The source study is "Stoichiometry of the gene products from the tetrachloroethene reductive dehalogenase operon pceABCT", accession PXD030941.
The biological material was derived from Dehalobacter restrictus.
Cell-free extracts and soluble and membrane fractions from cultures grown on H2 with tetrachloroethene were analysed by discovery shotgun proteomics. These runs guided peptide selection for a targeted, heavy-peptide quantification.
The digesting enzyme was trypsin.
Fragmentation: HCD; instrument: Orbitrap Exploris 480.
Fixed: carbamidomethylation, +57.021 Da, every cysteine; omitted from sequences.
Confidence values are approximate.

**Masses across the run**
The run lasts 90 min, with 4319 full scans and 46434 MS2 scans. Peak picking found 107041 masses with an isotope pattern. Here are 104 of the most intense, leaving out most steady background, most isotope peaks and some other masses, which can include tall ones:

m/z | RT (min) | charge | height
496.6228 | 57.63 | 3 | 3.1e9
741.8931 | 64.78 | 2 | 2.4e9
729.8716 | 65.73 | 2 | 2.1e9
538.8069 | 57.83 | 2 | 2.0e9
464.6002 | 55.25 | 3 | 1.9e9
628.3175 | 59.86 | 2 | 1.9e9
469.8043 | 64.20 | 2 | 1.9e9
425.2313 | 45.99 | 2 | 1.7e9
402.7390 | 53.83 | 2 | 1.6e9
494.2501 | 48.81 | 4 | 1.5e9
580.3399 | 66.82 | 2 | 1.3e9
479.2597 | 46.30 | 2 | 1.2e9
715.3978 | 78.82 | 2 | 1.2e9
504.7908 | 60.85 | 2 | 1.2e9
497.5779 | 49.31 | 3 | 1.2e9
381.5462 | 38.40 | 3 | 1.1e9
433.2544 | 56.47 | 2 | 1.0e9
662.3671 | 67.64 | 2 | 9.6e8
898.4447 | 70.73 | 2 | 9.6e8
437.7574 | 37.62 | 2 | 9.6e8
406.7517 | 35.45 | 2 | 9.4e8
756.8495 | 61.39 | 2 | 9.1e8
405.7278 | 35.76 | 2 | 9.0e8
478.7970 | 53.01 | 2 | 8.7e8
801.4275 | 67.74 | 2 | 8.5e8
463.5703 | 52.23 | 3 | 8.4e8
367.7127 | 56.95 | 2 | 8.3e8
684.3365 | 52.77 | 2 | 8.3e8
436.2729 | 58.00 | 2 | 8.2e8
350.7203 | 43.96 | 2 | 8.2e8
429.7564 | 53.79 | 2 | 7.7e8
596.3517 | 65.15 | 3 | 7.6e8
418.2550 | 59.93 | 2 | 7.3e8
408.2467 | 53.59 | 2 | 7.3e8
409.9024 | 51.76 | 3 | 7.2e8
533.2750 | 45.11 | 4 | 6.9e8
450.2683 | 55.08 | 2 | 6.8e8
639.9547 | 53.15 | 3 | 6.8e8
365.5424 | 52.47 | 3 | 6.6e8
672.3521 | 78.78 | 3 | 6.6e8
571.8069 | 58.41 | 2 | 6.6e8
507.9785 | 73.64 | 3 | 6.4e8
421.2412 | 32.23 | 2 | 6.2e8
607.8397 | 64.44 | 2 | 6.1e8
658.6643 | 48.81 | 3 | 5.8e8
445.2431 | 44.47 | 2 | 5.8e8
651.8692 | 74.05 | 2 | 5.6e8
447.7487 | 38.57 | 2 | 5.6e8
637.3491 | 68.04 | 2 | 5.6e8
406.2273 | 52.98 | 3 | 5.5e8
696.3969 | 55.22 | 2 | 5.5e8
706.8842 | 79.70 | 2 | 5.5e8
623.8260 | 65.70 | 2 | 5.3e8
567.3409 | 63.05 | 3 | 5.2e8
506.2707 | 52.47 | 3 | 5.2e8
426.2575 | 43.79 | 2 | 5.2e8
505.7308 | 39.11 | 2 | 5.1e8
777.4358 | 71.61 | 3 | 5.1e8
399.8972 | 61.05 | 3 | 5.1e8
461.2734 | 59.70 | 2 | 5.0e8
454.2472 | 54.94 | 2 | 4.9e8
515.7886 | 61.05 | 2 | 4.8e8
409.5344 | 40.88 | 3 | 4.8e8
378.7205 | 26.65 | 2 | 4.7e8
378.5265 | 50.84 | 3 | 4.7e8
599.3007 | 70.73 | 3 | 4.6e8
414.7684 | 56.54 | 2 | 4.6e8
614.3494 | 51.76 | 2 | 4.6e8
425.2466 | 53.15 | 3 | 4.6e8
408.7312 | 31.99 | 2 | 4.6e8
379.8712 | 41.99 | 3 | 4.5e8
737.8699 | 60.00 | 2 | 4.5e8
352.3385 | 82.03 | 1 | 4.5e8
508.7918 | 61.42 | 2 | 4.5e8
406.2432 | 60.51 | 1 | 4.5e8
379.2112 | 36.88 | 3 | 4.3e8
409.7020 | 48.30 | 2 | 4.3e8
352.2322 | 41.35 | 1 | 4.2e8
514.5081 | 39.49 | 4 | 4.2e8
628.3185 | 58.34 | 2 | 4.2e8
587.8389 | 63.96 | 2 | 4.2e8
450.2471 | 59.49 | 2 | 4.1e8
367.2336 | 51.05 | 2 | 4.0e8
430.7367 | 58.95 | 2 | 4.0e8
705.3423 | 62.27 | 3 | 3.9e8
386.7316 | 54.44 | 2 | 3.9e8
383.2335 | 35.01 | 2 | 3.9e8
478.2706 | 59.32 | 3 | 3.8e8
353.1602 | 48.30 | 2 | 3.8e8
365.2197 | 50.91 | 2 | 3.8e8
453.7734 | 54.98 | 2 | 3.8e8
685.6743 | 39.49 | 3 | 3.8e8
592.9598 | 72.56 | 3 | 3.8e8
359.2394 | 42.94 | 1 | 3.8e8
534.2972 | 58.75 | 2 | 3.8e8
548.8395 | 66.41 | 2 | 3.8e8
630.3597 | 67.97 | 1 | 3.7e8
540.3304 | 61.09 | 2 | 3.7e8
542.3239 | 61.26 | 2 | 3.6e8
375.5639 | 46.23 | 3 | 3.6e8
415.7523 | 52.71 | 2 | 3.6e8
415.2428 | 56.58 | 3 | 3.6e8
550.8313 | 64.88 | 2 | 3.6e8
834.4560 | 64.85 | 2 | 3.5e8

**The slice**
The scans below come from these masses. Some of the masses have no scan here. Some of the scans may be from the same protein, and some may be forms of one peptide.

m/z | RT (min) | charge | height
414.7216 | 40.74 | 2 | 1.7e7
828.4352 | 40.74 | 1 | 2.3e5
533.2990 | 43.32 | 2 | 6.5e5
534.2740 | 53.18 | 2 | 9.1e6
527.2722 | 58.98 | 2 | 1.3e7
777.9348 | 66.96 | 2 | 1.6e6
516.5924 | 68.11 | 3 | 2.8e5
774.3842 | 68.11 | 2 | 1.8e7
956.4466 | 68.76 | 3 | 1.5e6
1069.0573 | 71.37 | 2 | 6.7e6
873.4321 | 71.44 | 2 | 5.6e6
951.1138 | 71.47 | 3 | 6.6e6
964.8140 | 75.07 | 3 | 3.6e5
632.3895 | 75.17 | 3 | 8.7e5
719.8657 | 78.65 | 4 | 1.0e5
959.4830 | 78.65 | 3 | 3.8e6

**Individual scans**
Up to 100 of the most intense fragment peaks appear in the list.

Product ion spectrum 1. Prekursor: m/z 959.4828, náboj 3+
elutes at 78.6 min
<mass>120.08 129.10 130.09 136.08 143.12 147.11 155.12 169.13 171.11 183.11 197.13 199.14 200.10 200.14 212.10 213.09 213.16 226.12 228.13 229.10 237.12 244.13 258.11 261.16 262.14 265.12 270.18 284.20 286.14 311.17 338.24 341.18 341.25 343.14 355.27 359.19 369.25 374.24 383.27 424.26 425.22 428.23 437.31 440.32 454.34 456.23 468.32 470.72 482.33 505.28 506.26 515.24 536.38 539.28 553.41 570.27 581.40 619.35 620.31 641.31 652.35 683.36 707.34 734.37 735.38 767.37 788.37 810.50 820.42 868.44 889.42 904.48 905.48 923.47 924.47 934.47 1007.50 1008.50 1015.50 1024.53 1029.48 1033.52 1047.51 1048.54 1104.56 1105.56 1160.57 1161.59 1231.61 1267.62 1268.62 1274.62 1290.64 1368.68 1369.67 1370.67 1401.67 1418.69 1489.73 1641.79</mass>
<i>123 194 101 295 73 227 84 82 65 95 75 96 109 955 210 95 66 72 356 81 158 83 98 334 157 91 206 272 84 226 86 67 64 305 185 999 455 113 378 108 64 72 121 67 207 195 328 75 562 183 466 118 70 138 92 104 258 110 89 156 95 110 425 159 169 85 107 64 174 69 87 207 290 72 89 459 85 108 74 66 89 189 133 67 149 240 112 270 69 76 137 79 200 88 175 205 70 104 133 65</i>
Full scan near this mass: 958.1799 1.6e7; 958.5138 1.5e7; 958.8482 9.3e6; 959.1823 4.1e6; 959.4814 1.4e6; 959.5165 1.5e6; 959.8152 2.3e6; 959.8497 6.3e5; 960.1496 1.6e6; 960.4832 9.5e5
Assignments: 147.11 [y1 +K], 261.16 [y2 +N], 374.24 [y3 +I], 505.28 [y4 +M], 620.31 [y5 +D], 707.34 [y6 +S], 820.42 [y7 +I], 934.47 [y8 +N], 1161.59 [y10 +NI], 1290.64 [y11 +E], 1418.69 [y12 +Q], 1489.73 [y13 +A], 228.13 [b2 +NI], 570.27 [b5 +PNM], 683.36 [b6 +I], 868.44 [b8 +GQ], 1015.50 [b9 +F], 1274.62 [b12 +TSA], 129.10 [y1-H2O], 130.09 [y1-NH3], 244.13 [y2-NH3], 1401.67 [y12-NH3], 1267.62 [y23-H2O 2+], 1370.67 [b13-NH3], 200.14 [a2], 343.14 [internal-PNM], 456.23 [internal-IPNM], 641.31 [internal-PNMIGQ], 120.08 [imm(F)]
Call: NIPNMIGQFTSALAQENINISDMINK (confident)
From: D-3-phosphoglycerate dehydrogenase (GQ588_01340, A0A857DFJ4)

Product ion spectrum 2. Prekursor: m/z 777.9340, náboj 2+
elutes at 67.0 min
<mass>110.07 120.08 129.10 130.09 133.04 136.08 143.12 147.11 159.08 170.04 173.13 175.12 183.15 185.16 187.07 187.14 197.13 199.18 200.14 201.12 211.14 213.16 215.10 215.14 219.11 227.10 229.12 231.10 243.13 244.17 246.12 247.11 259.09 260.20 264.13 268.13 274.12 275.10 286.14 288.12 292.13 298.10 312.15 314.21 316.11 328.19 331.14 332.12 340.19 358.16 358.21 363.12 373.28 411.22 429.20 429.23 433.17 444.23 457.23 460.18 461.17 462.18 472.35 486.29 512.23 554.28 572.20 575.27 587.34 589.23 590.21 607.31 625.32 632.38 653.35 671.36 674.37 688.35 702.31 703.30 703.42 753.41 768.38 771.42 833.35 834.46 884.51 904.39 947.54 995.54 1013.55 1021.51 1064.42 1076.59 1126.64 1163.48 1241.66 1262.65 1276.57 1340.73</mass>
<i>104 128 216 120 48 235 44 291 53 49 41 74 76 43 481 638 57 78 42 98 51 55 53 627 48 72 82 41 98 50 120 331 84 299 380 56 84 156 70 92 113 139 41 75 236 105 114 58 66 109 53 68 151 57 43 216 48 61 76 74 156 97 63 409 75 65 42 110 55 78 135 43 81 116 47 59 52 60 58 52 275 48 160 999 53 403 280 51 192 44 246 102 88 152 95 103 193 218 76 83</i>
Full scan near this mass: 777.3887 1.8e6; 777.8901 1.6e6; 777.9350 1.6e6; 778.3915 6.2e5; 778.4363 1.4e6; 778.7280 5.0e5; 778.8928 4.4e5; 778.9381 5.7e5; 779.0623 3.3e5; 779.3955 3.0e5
Assignments: 147.11 [y1 +K], 260.20 [y2 +I], 486.29 [y4 +PE], 587.34 [y5 +T], 674.37 [y6 +S], 771.42 [y7 +P], 884.51 [y8 +I], 1013.55 [y9 +E], 1126.64 [y10 +I], 1241.66 [y11 +D], 1340.73 [y12 +V], 215.14 [b2 +TL], 314.21 [b3 +V], 429.23 [b4 +D], 671.36 [b6 +IE], 129.10 [y1-H2O], 130.09 [y1-NH3], 753.41 [y7-H2O], 995.54 [y9-H2O], 197.13 [b2-H2O], 411.22 [b4-H2O], 653.35 [b6-H2O], 187.14 [a2], 268.13 [internal-PST-H2O], 286.14 [internal-PST], 328.19 [internal-LVD], 340.19 [internal-EIP], 358.16 [internal-DIE], 457.23 [internal-VDIE], 512.23 [internal-PSTPE], 625.32 [internal-PSTPEI]
Call: TLVDIEIPSTPEIK (confident)
From: D-3-phosphoglycerate dehydrogenase (GQ588_01340, A0A857DFJ4)

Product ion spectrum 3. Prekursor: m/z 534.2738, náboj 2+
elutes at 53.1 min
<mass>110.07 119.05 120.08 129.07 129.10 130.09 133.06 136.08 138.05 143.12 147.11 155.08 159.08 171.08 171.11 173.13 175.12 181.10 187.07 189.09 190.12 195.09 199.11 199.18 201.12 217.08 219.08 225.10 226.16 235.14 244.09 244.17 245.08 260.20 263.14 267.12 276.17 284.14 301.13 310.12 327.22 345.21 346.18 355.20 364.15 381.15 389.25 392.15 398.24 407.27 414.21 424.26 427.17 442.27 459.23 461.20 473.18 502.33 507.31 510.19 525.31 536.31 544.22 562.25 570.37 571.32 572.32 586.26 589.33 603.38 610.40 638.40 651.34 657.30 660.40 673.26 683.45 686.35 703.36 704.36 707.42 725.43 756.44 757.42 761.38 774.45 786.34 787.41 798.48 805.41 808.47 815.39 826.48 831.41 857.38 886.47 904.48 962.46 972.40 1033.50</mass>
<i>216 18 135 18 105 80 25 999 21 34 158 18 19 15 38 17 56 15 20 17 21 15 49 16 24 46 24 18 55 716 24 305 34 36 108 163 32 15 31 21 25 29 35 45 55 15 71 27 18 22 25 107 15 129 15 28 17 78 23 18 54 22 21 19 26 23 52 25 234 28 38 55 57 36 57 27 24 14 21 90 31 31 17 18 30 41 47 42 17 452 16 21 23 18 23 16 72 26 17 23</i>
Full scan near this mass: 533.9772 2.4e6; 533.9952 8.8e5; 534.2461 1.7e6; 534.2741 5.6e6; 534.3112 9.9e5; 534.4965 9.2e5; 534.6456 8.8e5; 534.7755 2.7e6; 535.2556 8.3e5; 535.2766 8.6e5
Assignments: 147.11 [y1 +K], 244.17 [y2 +P], 345.21 [y3 +T], 442.27 [y4 +P], 589.33 [y5 +F], 704.36 [y6 +D], 805.41 [y7 +T], 904.48 [y8 +V], 263.14 [b2 +YV], 129.10 [y1-H2O], 130.09 [y1-NH3], 226.16 [y2-H2O], 424.26 [y4-H2O], 571.32 [y5-H2O], 686.35 [y6-H2O], 886.47 [y8-H2O], 346.18 [b3-H2O], 461.20 [b4-H2O], 235.14 [a2], 173.13 [internal-VT-CO], 181.10 [internal-PT-H2O], 189.09 [internal-TD-CO], 199.11 [internal-PT], 201.12 [internal-VT], 217.08 [internal-TD], 364.15 [internal-TDF], 120.08 [imm(F)], 136.08 [imm(Y)]
Call: YVTDFPTPK (confident)
From: D-3-phosphoglycerate dehydrogenase (GQ588_01340, A0A857DFJ4)
Likely interfering peptide: GIRPTLSTNGTLITR, charge 3, m/z 533.98; its peaks: 171.11 [b2], 175.12 [y1], 276.17 [y2], 327.22 [b3], 389.25 [y3], 502.33 [y4], 525.31 [b5], 603.38 [y5], 638.40 [b6], 660.40 [y6], 725.43 [b7], 774.45 [y7], 826.48 [b8]

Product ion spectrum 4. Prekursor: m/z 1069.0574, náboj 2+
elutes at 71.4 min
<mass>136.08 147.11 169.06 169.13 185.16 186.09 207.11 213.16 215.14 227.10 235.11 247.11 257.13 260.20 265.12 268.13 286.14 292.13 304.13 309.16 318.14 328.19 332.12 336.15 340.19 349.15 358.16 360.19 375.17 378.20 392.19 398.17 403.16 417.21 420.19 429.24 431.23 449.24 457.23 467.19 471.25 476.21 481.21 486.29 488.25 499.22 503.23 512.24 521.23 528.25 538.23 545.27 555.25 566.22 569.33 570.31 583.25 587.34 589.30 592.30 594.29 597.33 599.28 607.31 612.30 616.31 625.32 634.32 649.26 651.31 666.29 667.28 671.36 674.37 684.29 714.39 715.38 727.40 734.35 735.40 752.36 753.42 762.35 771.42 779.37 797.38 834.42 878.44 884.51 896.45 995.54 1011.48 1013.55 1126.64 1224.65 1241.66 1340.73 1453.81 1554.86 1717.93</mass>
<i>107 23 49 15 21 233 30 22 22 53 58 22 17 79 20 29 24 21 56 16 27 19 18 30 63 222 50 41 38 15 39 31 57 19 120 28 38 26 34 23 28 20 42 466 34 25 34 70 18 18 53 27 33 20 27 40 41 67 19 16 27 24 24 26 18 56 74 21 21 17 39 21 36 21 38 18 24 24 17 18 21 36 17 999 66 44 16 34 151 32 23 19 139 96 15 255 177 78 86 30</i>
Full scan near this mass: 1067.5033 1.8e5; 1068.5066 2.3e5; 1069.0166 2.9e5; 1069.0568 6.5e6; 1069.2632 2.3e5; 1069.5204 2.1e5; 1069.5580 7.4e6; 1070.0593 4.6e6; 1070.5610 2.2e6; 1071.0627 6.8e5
Relative to scan 2, the neutral mass is about 582.25 Da heavier. Recurring here: that scan's y5, y6, y7, y8, y9, y10, y11 and y12. Shifted by that mass: scan 2's b2 to 797.38 (b7 here), b3 to 896.45 (b8 here), b4 to 1011.48 (b9 here).
Assignments: 147.11 [y1 +K], 260.20 [y2 +I], 486.29 [y4 +PE], 587.34 [y5 +T], 674.37 [y6 +S], 771.42 [y7 +P], 884.51 [y8 +I], 1013.55 [y9 +E], 1126.64 [y10 +I], 1241.66 [y11 +D], 1340.73 [y12 +V], 1453.81 [y13 +L], 1554.86 [y14 +T], 1717.93 [y15 +Y], 186.09 [b2 +GQ], 349.15 [b3 +Y], 420.19 [b4 +A], 583.25 [b5 +Y], 684.29 [b6 +T], 797.38 [b7 +L], 896.45 [b8 +V], 1011.48 [b9 +D], 569.33 [y5-H2O], 570.31 [y5-NH3], 753.42 [y7-H2O], 995.54 [y9-H2O], 169.06 [b2-NH3], 332.12 [b3-NH3], 403.16 [b4-NH3], 566.22 [b5-NH3], 666.29 [b6-H2O], 779.37 [b7-H2O], 878.44 [b8-H2O], 392.19 [a4], 555.25 [a5], 185.16 [internal-LV-CO], 207.11 [internal-YA-CO], 213.16 [internal-LV], 215.14 [internal-TL], 227.10 [internal-PE], 235.11 [internal-YA], 247.11 [internal-YT-H2O], 265.12 [internal-YT], 268.13 [internal-PST-H2O], 286.14 [internal-PST], 292.13 [internal-QY], 318.14 [internal-AYT-H2O], 328.19 [internal-LVD], 336.15 [internal-AYT], 340.19 [internal-EIP], 358.16 [internal-DIE], 360.19 [internal-YTL-H2O], 378.20 [internal-YTL], 398.17 [internal-YAY], 429.24 [internal-TLVD], 449.24 [internal-AYTL], 457.23 [internal-VDIE], 499.22 [internal-YAYT], 512.24 [internal-PSTPE], 625.32 [internal-PSTPEI], 136.08 [imm(Y)]
Call: GQYAYTLVDIEIPSTPEIK (confident)
From: D-3-phosphoglycerate dehydrogenase (GQ588_01340, A0A857DFJ4)

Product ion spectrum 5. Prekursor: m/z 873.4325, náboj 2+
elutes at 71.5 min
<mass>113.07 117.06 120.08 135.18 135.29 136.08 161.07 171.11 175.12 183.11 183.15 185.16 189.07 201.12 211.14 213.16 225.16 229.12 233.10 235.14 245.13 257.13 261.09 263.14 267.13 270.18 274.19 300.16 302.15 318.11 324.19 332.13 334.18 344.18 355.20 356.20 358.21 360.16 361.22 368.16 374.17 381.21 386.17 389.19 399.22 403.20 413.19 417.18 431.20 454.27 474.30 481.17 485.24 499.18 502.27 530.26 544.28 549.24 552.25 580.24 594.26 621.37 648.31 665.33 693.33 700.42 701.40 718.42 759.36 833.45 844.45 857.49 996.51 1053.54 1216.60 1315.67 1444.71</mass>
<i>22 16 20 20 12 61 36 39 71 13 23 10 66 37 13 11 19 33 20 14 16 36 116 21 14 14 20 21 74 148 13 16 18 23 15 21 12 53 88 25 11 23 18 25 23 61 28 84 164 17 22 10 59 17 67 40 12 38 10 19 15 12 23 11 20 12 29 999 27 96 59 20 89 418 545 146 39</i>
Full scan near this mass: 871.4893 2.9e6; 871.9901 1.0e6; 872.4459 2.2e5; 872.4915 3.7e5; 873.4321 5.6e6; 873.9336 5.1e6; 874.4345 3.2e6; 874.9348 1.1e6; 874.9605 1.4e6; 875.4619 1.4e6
Assignments: 175.12 [y1 +R], 274.19 [y2 +V], 361.22 [y3 +S], 474.30 [y4 +I], 621.37 [y5 +F], 718.42 [y6 +P], 833.45 [y7 +D], 996.51 [y8 +Y], 1053.54 [y9 +G], 1216.60 [y10 +Y], 1315.67 [y11 +V], 1444.71 [y12 +E], 171.11 [b2 +LG], 302.15 [b3 +M], 431.20 [b4 +E], 530.26 [b5 +V], 693.33 [b6 +Y], 700.42 [y6-H2O], 701.40 [y6-NH3], 413.19 [b4-H2O], 403.20 [a4], 502.27 [a5], 665.33 [a6], 161.07 [internal-GM-CO], 183.11 [internal-IS-H2O], 189.07 [internal-GM], 201.12 [internal-IS], 229.12 [internal-EV], 233.10 [internal-ME-CO], 235.14 [internal-VY-CO], 245.13 [internal-PF], 261.09 [internal-ME], 263.14 [internal-VY], 318.11 [internal-GME], 358.21 [internal-PFI], 360.16 [internal-MEV], 417.18 [internal-GMEV], 499.18 [internal-YGYD], 120.08 [imm(F)], 136.08 [imm(Y)]
Call: LGMEVYGYDPFISVR (confident)
From: D-3-phosphoglycerate dehydrogenase (GQ588_01340, A0A857DFJ4)

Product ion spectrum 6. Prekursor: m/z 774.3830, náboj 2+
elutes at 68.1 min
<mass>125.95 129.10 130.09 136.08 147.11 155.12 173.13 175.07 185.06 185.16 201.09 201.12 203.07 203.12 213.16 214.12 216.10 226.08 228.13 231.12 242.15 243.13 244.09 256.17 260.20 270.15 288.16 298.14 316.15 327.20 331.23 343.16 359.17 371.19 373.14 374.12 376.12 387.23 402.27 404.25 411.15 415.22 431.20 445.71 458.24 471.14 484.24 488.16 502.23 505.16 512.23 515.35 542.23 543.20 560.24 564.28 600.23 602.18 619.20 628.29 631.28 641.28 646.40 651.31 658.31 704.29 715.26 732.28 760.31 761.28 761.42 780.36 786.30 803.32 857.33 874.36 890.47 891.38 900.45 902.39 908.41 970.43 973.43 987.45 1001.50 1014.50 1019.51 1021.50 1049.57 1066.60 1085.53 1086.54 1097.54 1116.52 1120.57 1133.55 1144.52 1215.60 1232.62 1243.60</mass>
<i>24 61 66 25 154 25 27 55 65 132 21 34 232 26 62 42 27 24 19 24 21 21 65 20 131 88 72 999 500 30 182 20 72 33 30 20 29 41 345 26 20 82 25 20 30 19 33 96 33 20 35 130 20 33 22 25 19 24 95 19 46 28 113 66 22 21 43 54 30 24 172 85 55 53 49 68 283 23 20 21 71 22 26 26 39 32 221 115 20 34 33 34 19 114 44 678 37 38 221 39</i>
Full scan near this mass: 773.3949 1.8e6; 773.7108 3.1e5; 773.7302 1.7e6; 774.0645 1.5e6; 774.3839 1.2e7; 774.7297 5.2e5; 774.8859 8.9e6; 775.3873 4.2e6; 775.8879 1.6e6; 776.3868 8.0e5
Assignments: 147.11 [y1 +K], 260.20 [y2 +L], 331.23 [y3 +A], 402.27 [y4 +A], 515.35 [y5 +I], 646.40 [y6 +M], 761.42 [y7 +D], 890.47 [y8 +E], 1019.51 [y9 +E], 1133.55 [y10 +N], 1232.62 [y11 +V], 203.07 [b2 +DS], 316.15 [b3 +L], 415.22 [b4 +V], 658.31 [b6 +NE], 129.10 [y1-H2O], 130.09 [y1-NH3], 1001.50 [y9-H2O], 1116.52 [y10-NH3], 1215.60 [y11-NH3], 185.06 [b2-H2O], 298.14 [b3-H2O], 512.23 [b5-NH3], 641.28 [b6-NH3], 175.07 [a2], 288.16 [a3], 387.23 [a4], 173.13 [internal-SL-CO], 185.16 [internal-LV-CO], 201.12 [internal-SL], 213.16 [internal-LV], 214.12 [internal-VN], 216.10 [internal-NE-CO], 226.08 [internal-NE-H2O], 244.09 [internal-NE], 256.17 [internal-IAA], 327.20 [internal-LVN], 343.16 [internal-VNE], 373.14 [internal-NEE], 374.12 [internal-EED], 376.12 [internal-EDM], 431.20 [internal-DMIA], 488.16 [internal-NEED], 505.16 [internal-EEDM]
Call: DSLVNEEDMIAALK (confident)
From: D-3-phosphoglycerate dehydrogenase (GQ588_01340, A0A857DFJ4)
Likely interfering peptide: VMQVIEEAGGAIVLQESCSGIK, charge 3, m/z 773.39; its peaks: 231.12 [b2], 359.17 [b3], 404.25 [y4], 458.24 [b4], 564.28 [y5], 651.31 [y6], 780.36 [y7], 900.45 [b8], 908.41 [y8], 1014.50 [b10], 1021.50 [y9], 1085.53 [b11], 1120.57 [y10]

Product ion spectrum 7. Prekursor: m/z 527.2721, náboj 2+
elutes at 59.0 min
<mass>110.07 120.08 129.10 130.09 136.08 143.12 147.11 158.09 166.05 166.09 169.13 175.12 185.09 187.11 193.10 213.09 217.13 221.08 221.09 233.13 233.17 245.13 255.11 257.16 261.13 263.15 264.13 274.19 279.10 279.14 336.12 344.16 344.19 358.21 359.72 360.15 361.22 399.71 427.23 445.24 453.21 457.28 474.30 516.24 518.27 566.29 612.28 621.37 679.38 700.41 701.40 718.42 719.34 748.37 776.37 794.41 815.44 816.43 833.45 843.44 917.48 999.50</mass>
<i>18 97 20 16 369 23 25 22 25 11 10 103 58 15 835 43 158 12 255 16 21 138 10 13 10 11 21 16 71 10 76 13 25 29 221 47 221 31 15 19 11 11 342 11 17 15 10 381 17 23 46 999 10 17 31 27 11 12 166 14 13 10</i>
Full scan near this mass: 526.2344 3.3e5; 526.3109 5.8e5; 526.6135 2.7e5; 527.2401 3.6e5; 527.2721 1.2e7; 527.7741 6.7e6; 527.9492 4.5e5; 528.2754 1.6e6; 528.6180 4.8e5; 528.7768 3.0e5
Compared with scan 5, this peptide measures about 692.32 Da lighter. Recurring here: scan 5's y1, y2, y3, y4, y5, y6 and y7.
Assignments: 175.12 [y1 +R], 274.19 [y2 +V], 361.22 [y3 +S], 474.30 [y4 +I], 621.37 [y5 +F], 718.42 [y6 +P], 359.72 [y6 2+], 833.45 [y7 +D], 221.09 [b2 +GY], 336.12 [b3 +D], 158.09 [y1-NH3], 257.16 [y2-NH3], 344.19 [y3-NH3], 457.28 [y4-NH3], 700.41 [y6-H2O], 701.40 [y6-NH3], 815.44 [y7-H2O], 816.43 [y7-NH3], 193.10 [a2], 518.27 [prec-H2O 2+], 185.09 [internal-DP-CO], 187.11 [internal-SV], 213.09 [internal-DP], 217.13 [internal-PF-CO], 245.13 [internal-PF], 279.10 [internal-YD], 358.21 [internal-PFI], 360.15 [internal-DPF], 445.24 [internal-PFIS], 120.08 [imm(F)], 136.08 [imm(Y)]
Call: GYDPFISVR (confident)
From: D-3-phosphoglycerate dehydrogenase (GQ588_01340, A0A857DFJ4)

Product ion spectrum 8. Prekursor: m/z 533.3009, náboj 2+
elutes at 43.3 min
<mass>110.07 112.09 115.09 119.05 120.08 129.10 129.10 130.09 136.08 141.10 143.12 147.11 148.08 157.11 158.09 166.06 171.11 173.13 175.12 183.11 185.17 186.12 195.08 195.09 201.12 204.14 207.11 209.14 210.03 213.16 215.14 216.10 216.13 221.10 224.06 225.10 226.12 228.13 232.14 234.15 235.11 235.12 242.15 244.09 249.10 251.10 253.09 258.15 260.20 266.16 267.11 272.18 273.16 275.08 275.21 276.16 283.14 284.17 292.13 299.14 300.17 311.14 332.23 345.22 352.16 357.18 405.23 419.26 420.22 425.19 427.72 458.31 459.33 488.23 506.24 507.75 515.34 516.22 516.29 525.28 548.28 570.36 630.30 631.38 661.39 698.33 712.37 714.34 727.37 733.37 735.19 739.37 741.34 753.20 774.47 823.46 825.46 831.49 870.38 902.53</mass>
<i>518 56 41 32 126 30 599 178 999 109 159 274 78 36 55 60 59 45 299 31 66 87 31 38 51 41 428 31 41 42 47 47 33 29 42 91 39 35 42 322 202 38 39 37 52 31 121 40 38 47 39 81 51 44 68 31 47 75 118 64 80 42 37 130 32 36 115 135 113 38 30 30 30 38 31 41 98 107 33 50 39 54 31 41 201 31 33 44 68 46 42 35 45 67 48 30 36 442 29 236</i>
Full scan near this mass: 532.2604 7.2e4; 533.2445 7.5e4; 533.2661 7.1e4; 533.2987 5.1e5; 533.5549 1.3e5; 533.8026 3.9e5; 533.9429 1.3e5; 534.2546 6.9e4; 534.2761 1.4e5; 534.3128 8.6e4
Assignments: 147.11 [y1 +K], 275.21 [y2 +K], 332.23 [y3 +G], 419.26 [y4 +S], 661.39 [y6 +EI], 774.47 [y7 +I], 831.49 [y8 +G], 902.53 [y9 +A], 235.11 [b2 +YA], 292.13 [b3 +G], 129.10 [y1-H2O], 130.09 [y1-NH3], 207.11 [a2], 242.15 [internal-AGI], 258.15 [internal-ISG], 273.16 [internal-SGK], 136.08 [imm(Y)]
Call: YAGIEISGKK (confident)
From: D-3-phosphoglycerate dehydrogenase (GQ588_01340, A0A857DFJ4)

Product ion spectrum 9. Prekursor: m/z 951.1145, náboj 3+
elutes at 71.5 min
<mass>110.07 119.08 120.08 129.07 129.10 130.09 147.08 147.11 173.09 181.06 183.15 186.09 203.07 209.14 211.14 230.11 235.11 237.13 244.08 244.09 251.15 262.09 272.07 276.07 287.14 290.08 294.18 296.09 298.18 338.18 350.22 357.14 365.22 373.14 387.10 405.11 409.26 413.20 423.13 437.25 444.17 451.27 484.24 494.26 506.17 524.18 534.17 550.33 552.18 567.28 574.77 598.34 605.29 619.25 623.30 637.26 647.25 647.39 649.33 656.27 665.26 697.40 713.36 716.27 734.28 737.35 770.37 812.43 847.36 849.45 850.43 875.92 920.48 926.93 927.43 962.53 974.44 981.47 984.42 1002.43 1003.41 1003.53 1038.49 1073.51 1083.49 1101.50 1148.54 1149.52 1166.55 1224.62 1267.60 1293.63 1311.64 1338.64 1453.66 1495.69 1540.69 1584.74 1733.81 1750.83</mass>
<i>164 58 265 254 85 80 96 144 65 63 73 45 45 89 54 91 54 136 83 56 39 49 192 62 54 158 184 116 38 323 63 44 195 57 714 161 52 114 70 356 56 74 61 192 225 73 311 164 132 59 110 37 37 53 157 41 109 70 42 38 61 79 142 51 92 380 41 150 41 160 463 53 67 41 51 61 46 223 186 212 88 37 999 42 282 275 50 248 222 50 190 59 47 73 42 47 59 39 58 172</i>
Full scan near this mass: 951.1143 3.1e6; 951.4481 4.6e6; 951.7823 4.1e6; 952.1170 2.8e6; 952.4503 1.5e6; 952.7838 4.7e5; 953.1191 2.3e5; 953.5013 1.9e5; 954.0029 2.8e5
Assignments: 147.11 [y1 +K], 294.18 [y2 +F], 365.22 [y3 +A], 494.26 [y4 +E], 623.30 [y5 +E], 737.35 [y6 +N], 850.43 [y7 +L], 981.47 [y8 +M], 1038.49 [y9 +G], 1166.55 [y10 +Q], 1267.60 [y11 +T], 1338.64 [y12 +A], 1453.66 [y13 +D], 1540.69 [y14 +S], 1750.83 [y16 +PL], 875.92 [y16 2+], 290.08 [b2 +EC], 405.11 [b3 +D], 552.18 [b4 +F], 665.26 [b5 +I], 1002.43 [b8 +SIH], 1101.50 [b9 +V], 1311.64 [b11 +PL], 1584.74 [b14 +SDA], 129.10 [y1-H2O], 130.09 [y1-NH3], 605.29 [y5-H2O], 1148.54 [y10-H2O], 1149.52 [y10-NH3], 574.77 [y10-H2O 2+], 1733.81 [y16-NH3], 272.07 [b2-H2O], 387.10 [b3-H2O], 534.17 [b4-H2O], 647.25 [b5-H2O], 734.28 [b6-H2O], 847.36 [b7-H2O], 984.42 [b8-H2O], 1083.49 [b9-H2O], 1293.63 [b11-H2O], 1495.69 [b13-H2O], 926.93 [b17-H2O 2+], 262.09 [a2], 524.18 [a4], 637.26 [a5], 974.44 [a8], 1073.51 [a9], 173.09 [internal-AT], 183.15 [internal-PL-CO], 186.09 [internal-QG], 203.07 [internal-SD], 209.14 [internal-HV-CO], 211.14 [internal-PL], 230.11 [internal-TQ], 237.13 [internal-HV], 244.09 [internal-NE], 251.15 [internal-IH], 276.07 [internal-CD], 287.14 [internal-TQG], 298.18 [internal-PLS], 338.18 [internal-SIH], 350.22 [internal-IHV], 373.14 [internal-NEE], 413.20 [internal-PLSD], 423.13 [internal-CDF], 437.25 [internal-SIHV], 444.17 [internal-NEEA], 451.27 [internal-ISIH], 484.24 [internal-PLSDA], 110.07 [imm(H)], 120.08 [imm(F)], 927.43 [b17-H2O 2+ M+1]
Call: ECDFISIHVPLSDATQGMLNEEAFK (confident)
From: D-3-phosphoglycerate dehydrogenase (GQ588_01340, A0A857DFJ4)

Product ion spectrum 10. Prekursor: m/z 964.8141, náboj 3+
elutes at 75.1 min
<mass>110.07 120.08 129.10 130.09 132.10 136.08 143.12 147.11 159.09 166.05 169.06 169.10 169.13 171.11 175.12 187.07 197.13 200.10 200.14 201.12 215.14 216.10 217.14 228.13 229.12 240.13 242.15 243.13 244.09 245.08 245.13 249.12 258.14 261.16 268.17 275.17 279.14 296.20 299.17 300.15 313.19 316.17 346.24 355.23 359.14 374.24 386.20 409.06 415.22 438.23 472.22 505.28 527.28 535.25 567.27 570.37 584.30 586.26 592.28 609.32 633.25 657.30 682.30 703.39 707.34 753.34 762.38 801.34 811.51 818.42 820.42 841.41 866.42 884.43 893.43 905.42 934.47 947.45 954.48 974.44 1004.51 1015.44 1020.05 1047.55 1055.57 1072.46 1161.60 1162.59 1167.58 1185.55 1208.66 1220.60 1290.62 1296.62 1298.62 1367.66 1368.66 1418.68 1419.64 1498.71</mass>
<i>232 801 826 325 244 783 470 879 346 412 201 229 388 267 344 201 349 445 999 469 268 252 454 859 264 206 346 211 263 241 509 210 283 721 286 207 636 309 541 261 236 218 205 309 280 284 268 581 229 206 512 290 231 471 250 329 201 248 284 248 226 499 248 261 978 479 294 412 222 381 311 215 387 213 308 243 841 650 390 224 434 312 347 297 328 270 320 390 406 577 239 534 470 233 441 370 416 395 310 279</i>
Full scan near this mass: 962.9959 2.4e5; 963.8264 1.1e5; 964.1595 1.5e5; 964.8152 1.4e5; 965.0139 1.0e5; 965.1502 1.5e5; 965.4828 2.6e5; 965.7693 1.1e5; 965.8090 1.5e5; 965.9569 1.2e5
Compared with scan 1, this peptide measures about 15.99 Da heavier. Recurring here: scan 1's y2, y3, y4, y6, y7, y8, y10 and y12. Shifted by that mass: scan 1's b5 to 586.26, b8 to 884.43, b12 to 1290.62.
Assignments: 147.11 [y1 +K], 261.16 [y2 +N], 374.24 [y3 +I], 505.28 [y4 +M], 707.34 [y6 +SD], 820.42 [y7 +I], 934.47 [y8 +N], 1047.55 [y9 +I], 1161.60 [y10 +N], 1418.68 [y12 +QE], 228.13 [b2 +NI], 586.26 [b5 +PNM(ox)], 884.43 [b8 +IGQ], 1290.62 [b12], 129.10 [y1-H2O], 130.09 [y1-NH3], 866.42 [b8-H2O], 200.14 [a2], 299.17 [internal-IGQ], 313.19 [internal-LAQ], 359.14 [internal-PNM(ox)], 472.22 [internal-IPNM(ox)], 657.30 [internal-PNM(ox)IGQ], 120.08 [imm(F)]
Call: NIPNM(ox)IGQFTSALAQENINISDMINK (confident)
From: D-3-phosphoglycerate dehydrogenase (GQ588_01340, A0A857DFJ4)

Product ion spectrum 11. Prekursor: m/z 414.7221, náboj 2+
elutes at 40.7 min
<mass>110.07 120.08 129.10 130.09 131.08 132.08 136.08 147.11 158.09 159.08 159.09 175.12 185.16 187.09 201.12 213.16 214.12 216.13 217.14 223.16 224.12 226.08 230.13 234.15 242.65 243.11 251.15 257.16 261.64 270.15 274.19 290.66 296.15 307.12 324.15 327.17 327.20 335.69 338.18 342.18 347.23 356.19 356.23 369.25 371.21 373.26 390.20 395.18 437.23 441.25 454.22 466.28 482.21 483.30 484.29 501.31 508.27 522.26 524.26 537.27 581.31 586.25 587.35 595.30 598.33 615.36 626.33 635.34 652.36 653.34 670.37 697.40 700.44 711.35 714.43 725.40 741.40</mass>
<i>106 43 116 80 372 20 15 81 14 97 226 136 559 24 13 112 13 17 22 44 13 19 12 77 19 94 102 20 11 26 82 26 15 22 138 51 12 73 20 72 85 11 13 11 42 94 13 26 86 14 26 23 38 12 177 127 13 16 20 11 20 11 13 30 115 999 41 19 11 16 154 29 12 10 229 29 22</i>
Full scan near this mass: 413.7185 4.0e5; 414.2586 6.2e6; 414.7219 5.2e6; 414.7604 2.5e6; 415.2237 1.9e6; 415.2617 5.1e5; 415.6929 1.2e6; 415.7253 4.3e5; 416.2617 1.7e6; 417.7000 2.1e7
Assignments: 147.11 [y1 +K], 234.15 [y2 +S], 347.23 [y3 +L], 484.29 [y4 +H], 242.65 [y4 2+], 670.37 [y5 +W], 335.69 [y5 2+], 741.40 [y6 +A], 371.21 [y6 2+], 159.08 [b2 +SA], 482.21 [b4 +WH], 595.30 [b5 +L], 129.10 [y1-H2O], 130.09 [y1-NH3], 216.13 [y2-H2O], 466.28 [y4-H2O], 652.36 [y5-H2O], 653.34 [y5-NH3], 327.17 [y5-NH3 2+], 131.08 [a2], 454.22 [a4], 338.18 [internal-HLS], 395.18 [internal-AWH], 437.23 [internal-WHL], 508.27 [internal-AWHL], 524.26 [internal-WHLS], 110.07 [imm(H)], 159.09 [imm(W)]
Call: SAWHLSK (confident)
From: D-3-phosphoglycerate dehydrogenase (GQ588_01340, A0A857DFJ4)
Likely interfering peptide: LVNQVVR, charge 2, m/z 414.26; its peaks: 175.12 [y1], 213.16 [b2], 274.19 [y2], 327.20 [b3], 373.26 [y3], 501.31 [y4], 615.36 [y5], 714.43 [y6]

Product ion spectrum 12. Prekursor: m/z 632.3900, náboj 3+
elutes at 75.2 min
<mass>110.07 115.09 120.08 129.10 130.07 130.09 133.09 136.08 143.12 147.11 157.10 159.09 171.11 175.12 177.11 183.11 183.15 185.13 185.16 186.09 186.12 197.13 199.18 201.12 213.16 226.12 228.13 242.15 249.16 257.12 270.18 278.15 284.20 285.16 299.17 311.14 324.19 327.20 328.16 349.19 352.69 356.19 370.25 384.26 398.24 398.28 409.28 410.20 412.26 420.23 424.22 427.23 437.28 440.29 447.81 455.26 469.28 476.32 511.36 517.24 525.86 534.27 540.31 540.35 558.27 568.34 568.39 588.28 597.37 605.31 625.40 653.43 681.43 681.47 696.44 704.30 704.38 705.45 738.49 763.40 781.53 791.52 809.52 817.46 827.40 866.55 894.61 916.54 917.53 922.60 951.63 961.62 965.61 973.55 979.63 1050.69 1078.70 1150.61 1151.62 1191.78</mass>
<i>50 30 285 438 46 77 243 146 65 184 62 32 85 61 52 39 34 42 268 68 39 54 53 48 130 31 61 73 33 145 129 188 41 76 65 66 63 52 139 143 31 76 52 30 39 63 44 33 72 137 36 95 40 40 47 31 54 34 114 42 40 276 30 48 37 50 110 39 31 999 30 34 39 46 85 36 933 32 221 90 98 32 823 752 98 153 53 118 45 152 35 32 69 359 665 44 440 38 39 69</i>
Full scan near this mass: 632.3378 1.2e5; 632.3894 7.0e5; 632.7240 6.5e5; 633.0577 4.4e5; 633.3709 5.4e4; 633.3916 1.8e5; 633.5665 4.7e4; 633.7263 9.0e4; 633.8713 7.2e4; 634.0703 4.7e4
Assignments: 147.11 [y1 +K], 278.15 [y2 +M], 349.19 [y3 +A], 420.23 [y4 +A], 534.27 [y5 +N], 605.31 [y6 +A], 704.38 [y7 +V], 352.69 [y7 2+], 817.46 [y8 +L], 973.55 [y10 +GV], 398.28 [b4], 511.36 [b5 +I], 738.49 [b8 +GLG], 809.52 [b9 +A], 922.60 [b10 +I], 979.63 [b11 +G], 1078.70 [b12 +V], 1191.78 [b13 +L], 129.10 [y1-H2O], 130.09 [y1-NH3], 517.24 [y5-NH3], 588.28 [y6-NH3], 791.52 [b9-H2O], 961.62 [b11-H2O], 781.53 [a9], 894.61 [a10], 951.63 [a11], 143.12 [internal-LG-CO], 157.10 [internal-GV], 171.11 [internal-LG], 185.13 [internal-AI], 185.16 [internal-VI-CO], 186.09 [internal-AN], 213.16 [internal-VI], 228.13 [internal-GLG], 242.15 [internal-LGA], 257.12 [internal-ANA], 270.18 [internal-LGV], 284.20 [internal-IGL], 285.16 [internal-VAN], 299.17 [internal-GLGA], 327.20 [internal-GVIG], 328.16 [internal-ANAA], 356.19 [internal-VANA]
Call: KLGVIGLGAIGVLVANAAMK (confident)
From: D-3-phosphoglycerate dehydrogenase (GQ588_01340, A0A857DFJ4)

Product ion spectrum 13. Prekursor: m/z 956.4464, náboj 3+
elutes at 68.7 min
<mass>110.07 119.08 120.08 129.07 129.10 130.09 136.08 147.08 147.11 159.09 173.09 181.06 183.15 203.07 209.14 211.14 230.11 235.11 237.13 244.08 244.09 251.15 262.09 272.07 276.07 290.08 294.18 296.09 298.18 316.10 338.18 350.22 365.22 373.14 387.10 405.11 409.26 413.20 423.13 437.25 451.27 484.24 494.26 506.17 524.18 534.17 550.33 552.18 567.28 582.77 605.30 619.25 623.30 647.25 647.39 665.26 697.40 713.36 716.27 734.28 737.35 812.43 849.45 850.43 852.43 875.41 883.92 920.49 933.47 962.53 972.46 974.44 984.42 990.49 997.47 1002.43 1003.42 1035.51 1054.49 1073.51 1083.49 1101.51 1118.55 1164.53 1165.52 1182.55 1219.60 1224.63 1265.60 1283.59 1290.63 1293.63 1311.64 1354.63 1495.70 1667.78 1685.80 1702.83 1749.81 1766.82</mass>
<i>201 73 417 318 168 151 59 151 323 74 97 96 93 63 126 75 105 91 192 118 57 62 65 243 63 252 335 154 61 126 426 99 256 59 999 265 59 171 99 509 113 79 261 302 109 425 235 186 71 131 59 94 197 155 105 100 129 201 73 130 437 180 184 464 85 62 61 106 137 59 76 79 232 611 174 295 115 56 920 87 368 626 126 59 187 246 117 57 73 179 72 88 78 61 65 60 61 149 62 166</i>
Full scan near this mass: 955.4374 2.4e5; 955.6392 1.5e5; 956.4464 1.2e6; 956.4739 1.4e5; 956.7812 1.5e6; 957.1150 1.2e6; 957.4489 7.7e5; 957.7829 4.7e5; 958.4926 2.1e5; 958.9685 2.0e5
Compared with scan 9, the neutral mass is about 16.00 Da heavier. Shared peaks include scan 9's b11, y1, y2, y3, y4, y5, y6 and y7. Moved by the same mass: scan 9's y8 to 997.47, y9 to 1054.49, y10 to 1182.55, y11 to 1283.59, y12 to 1354.63.
Assignments: 147.11 [y1 +K], 294.18 [y2 +F], 365.22 [y3 +A], 494.26 [y4 +E], 623.30 [y5 +E], 737.35 [y6 +N], 850.43 [y7 +L], 997.47 [y8 +M(ox)], 1054.49 [y9 +G], 1182.55 [y10 +Q], 1283.59 [y11 +T], 1354.63 [y12 +A], 1766.82 [y16], 883.92 [y16 2+], 290.08 [b2 +EC], 405.11 [b3 +D], 552.18 [b4 +F], 665.26 [b5 +I], 1002.43 [b8 +SIH], 1101.51 [b9 +V], 1311.64 [b11 +PL], 129.10 [y1-H2O], 130.09 [y1-NH3], 605.30 [y5-H2O], 933.47 [y8-CH4SO], 990.49 [y9-CH4SO], 1118.55 [y10-CH4SO], 1164.53 [y10-H2O], 1165.52 [y10-NH3], 582.77 [y10-H2O 2+], 1219.60 [y11-CH4SO], 1290.63 [y12-CH4SO], 1702.83 [y16-CH4SO], 1749.81 [y16-NH3], 875.41 [y16-NH3 2+], 272.07 [b2-H2O], 387.10 [b3-H2O], 534.17 [b4-H2O], 647.25 [b5-H2O], 734.28 [b6-H2O], 984.42 [b8-H2O], 1083.49 [b9-H2O], 1293.63 [b11-H2O], 1495.70 [b13-H2O], 1667.78 [b15-H2O], 262.09 [a2], 524.18 [a4], 974.44 [a8], 1073.51 [a9], 173.09 [internal-AT], 183.15 [internal-PL-CO], 203.07 [internal-SD], 209.14 [internal-HV-CO], 211.14 [internal-PL], 230.11 [internal-TQ], 237.13 [internal-HV], 244.09 [internal-NE], 251.15 [internal-IH], 276.07 [internal-CD], 298.18 [internal-PLS], 338.18 [internal-SIH], 350.22 [internal-IHV], 373.14 [internal-NEE], 413.20 [internal-PLSD], 423.13 [internal-CDF], 437.25 [internal-SIHV], 451.27 [internal-ISIH], 484.24 [internal-PLSDA], 110.07 [imm(H)], 120.08 [imm(F)]
Call: ECDFISIHVPLSDATQGM(ox)LNEEAFK (confident)
From: D-3-phosphoglycerate dehydrogenase (GQ588_01340, A0A857DFJ4)

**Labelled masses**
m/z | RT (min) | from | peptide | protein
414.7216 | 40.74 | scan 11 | SAWHLSK | D-3-phosphoglycerate dehydrogenase (A0A857DFJ4)
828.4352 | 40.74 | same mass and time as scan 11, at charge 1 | SAWHLSK | D-3-phosphoglycerate dehydrogenase (A0A857DFJ4)
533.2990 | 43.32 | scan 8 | YAGIEISGKK | D-3-phosphoglycerate dehydrogenase (A0A857DFJ4)
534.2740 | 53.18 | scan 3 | YVTDFPTPK | D-3-phosphoglycerate dehydrogenase (A0A857DFJ4)
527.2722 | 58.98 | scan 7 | GYDPFISVR | D-3-phosphoglycerate dehydrogenase (A0A857DFJ4)
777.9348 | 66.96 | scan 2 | TLVDIEIPSTPEIK | D-3-phosphoglycerate dehydrogenase (A0A857DFJ4)
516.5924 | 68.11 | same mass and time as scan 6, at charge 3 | DSLVNEEDMIAALK | D-3-phosphoglycerate dehydrogenase (A0A857DFJ4)
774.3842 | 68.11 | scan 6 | DSLVNEEDMIAALK | D-3-phosphoglycerate dehydrogenase (A0A857DFJ4)
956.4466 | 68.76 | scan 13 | ECDFISIHVPLSDATQGM(ox)LNEEAFK | D-3-phosphoglycerate dehydrogenase (A0A857DFJ4)
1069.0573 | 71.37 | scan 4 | GQYAYTLVDIEIPSTPEIK | D-3-phosphoglycerate dehydrogenase (A0A857DFJ4)
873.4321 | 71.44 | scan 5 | LGMEVYGYDPFISVR | D-3-phosphoglycerate dehydrogenase (A0A857DFJ4)
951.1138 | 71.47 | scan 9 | ECDFISIHVPLSDATQGMLNEEAFK | D-3-phosphoglycerate dehydrogenase (A0A857DFJ4)
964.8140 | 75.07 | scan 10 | NIPNM(ox)IGQFTSALAQENINISDMINK | D-3-phosphoglycerate dehydrogenase (A0A857DFJ4)
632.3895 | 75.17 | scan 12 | KLGVIGLGAIGVLVANAAMK | D-3-phosphoglycerate dehydrogenase (A0A857DFJ4)
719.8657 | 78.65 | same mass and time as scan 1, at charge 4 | NIPNMIGQFTSALAQENINISDMINK | D-3-phosphoglycerate dehydrogenase (A0A857DFJ4)
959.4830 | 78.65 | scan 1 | NIPNMIGQFTSALAQENINISDMINK | D-3-phosphoglycerate dehydrogenase (A0A857DFJ4)

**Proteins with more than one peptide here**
- Scans 1, 2, 3, 4, 5, 6, 7, 8, 9, 10, 11, 12 and 13: 11 peptides of D-3-phosphoglycerate dehydrogenase (GQ588_01340, A0A857DFJ4). These scans cover residues 128-178, 192-216, 230-243, 250-258, 325-350 and 353-371 of its 387 residues.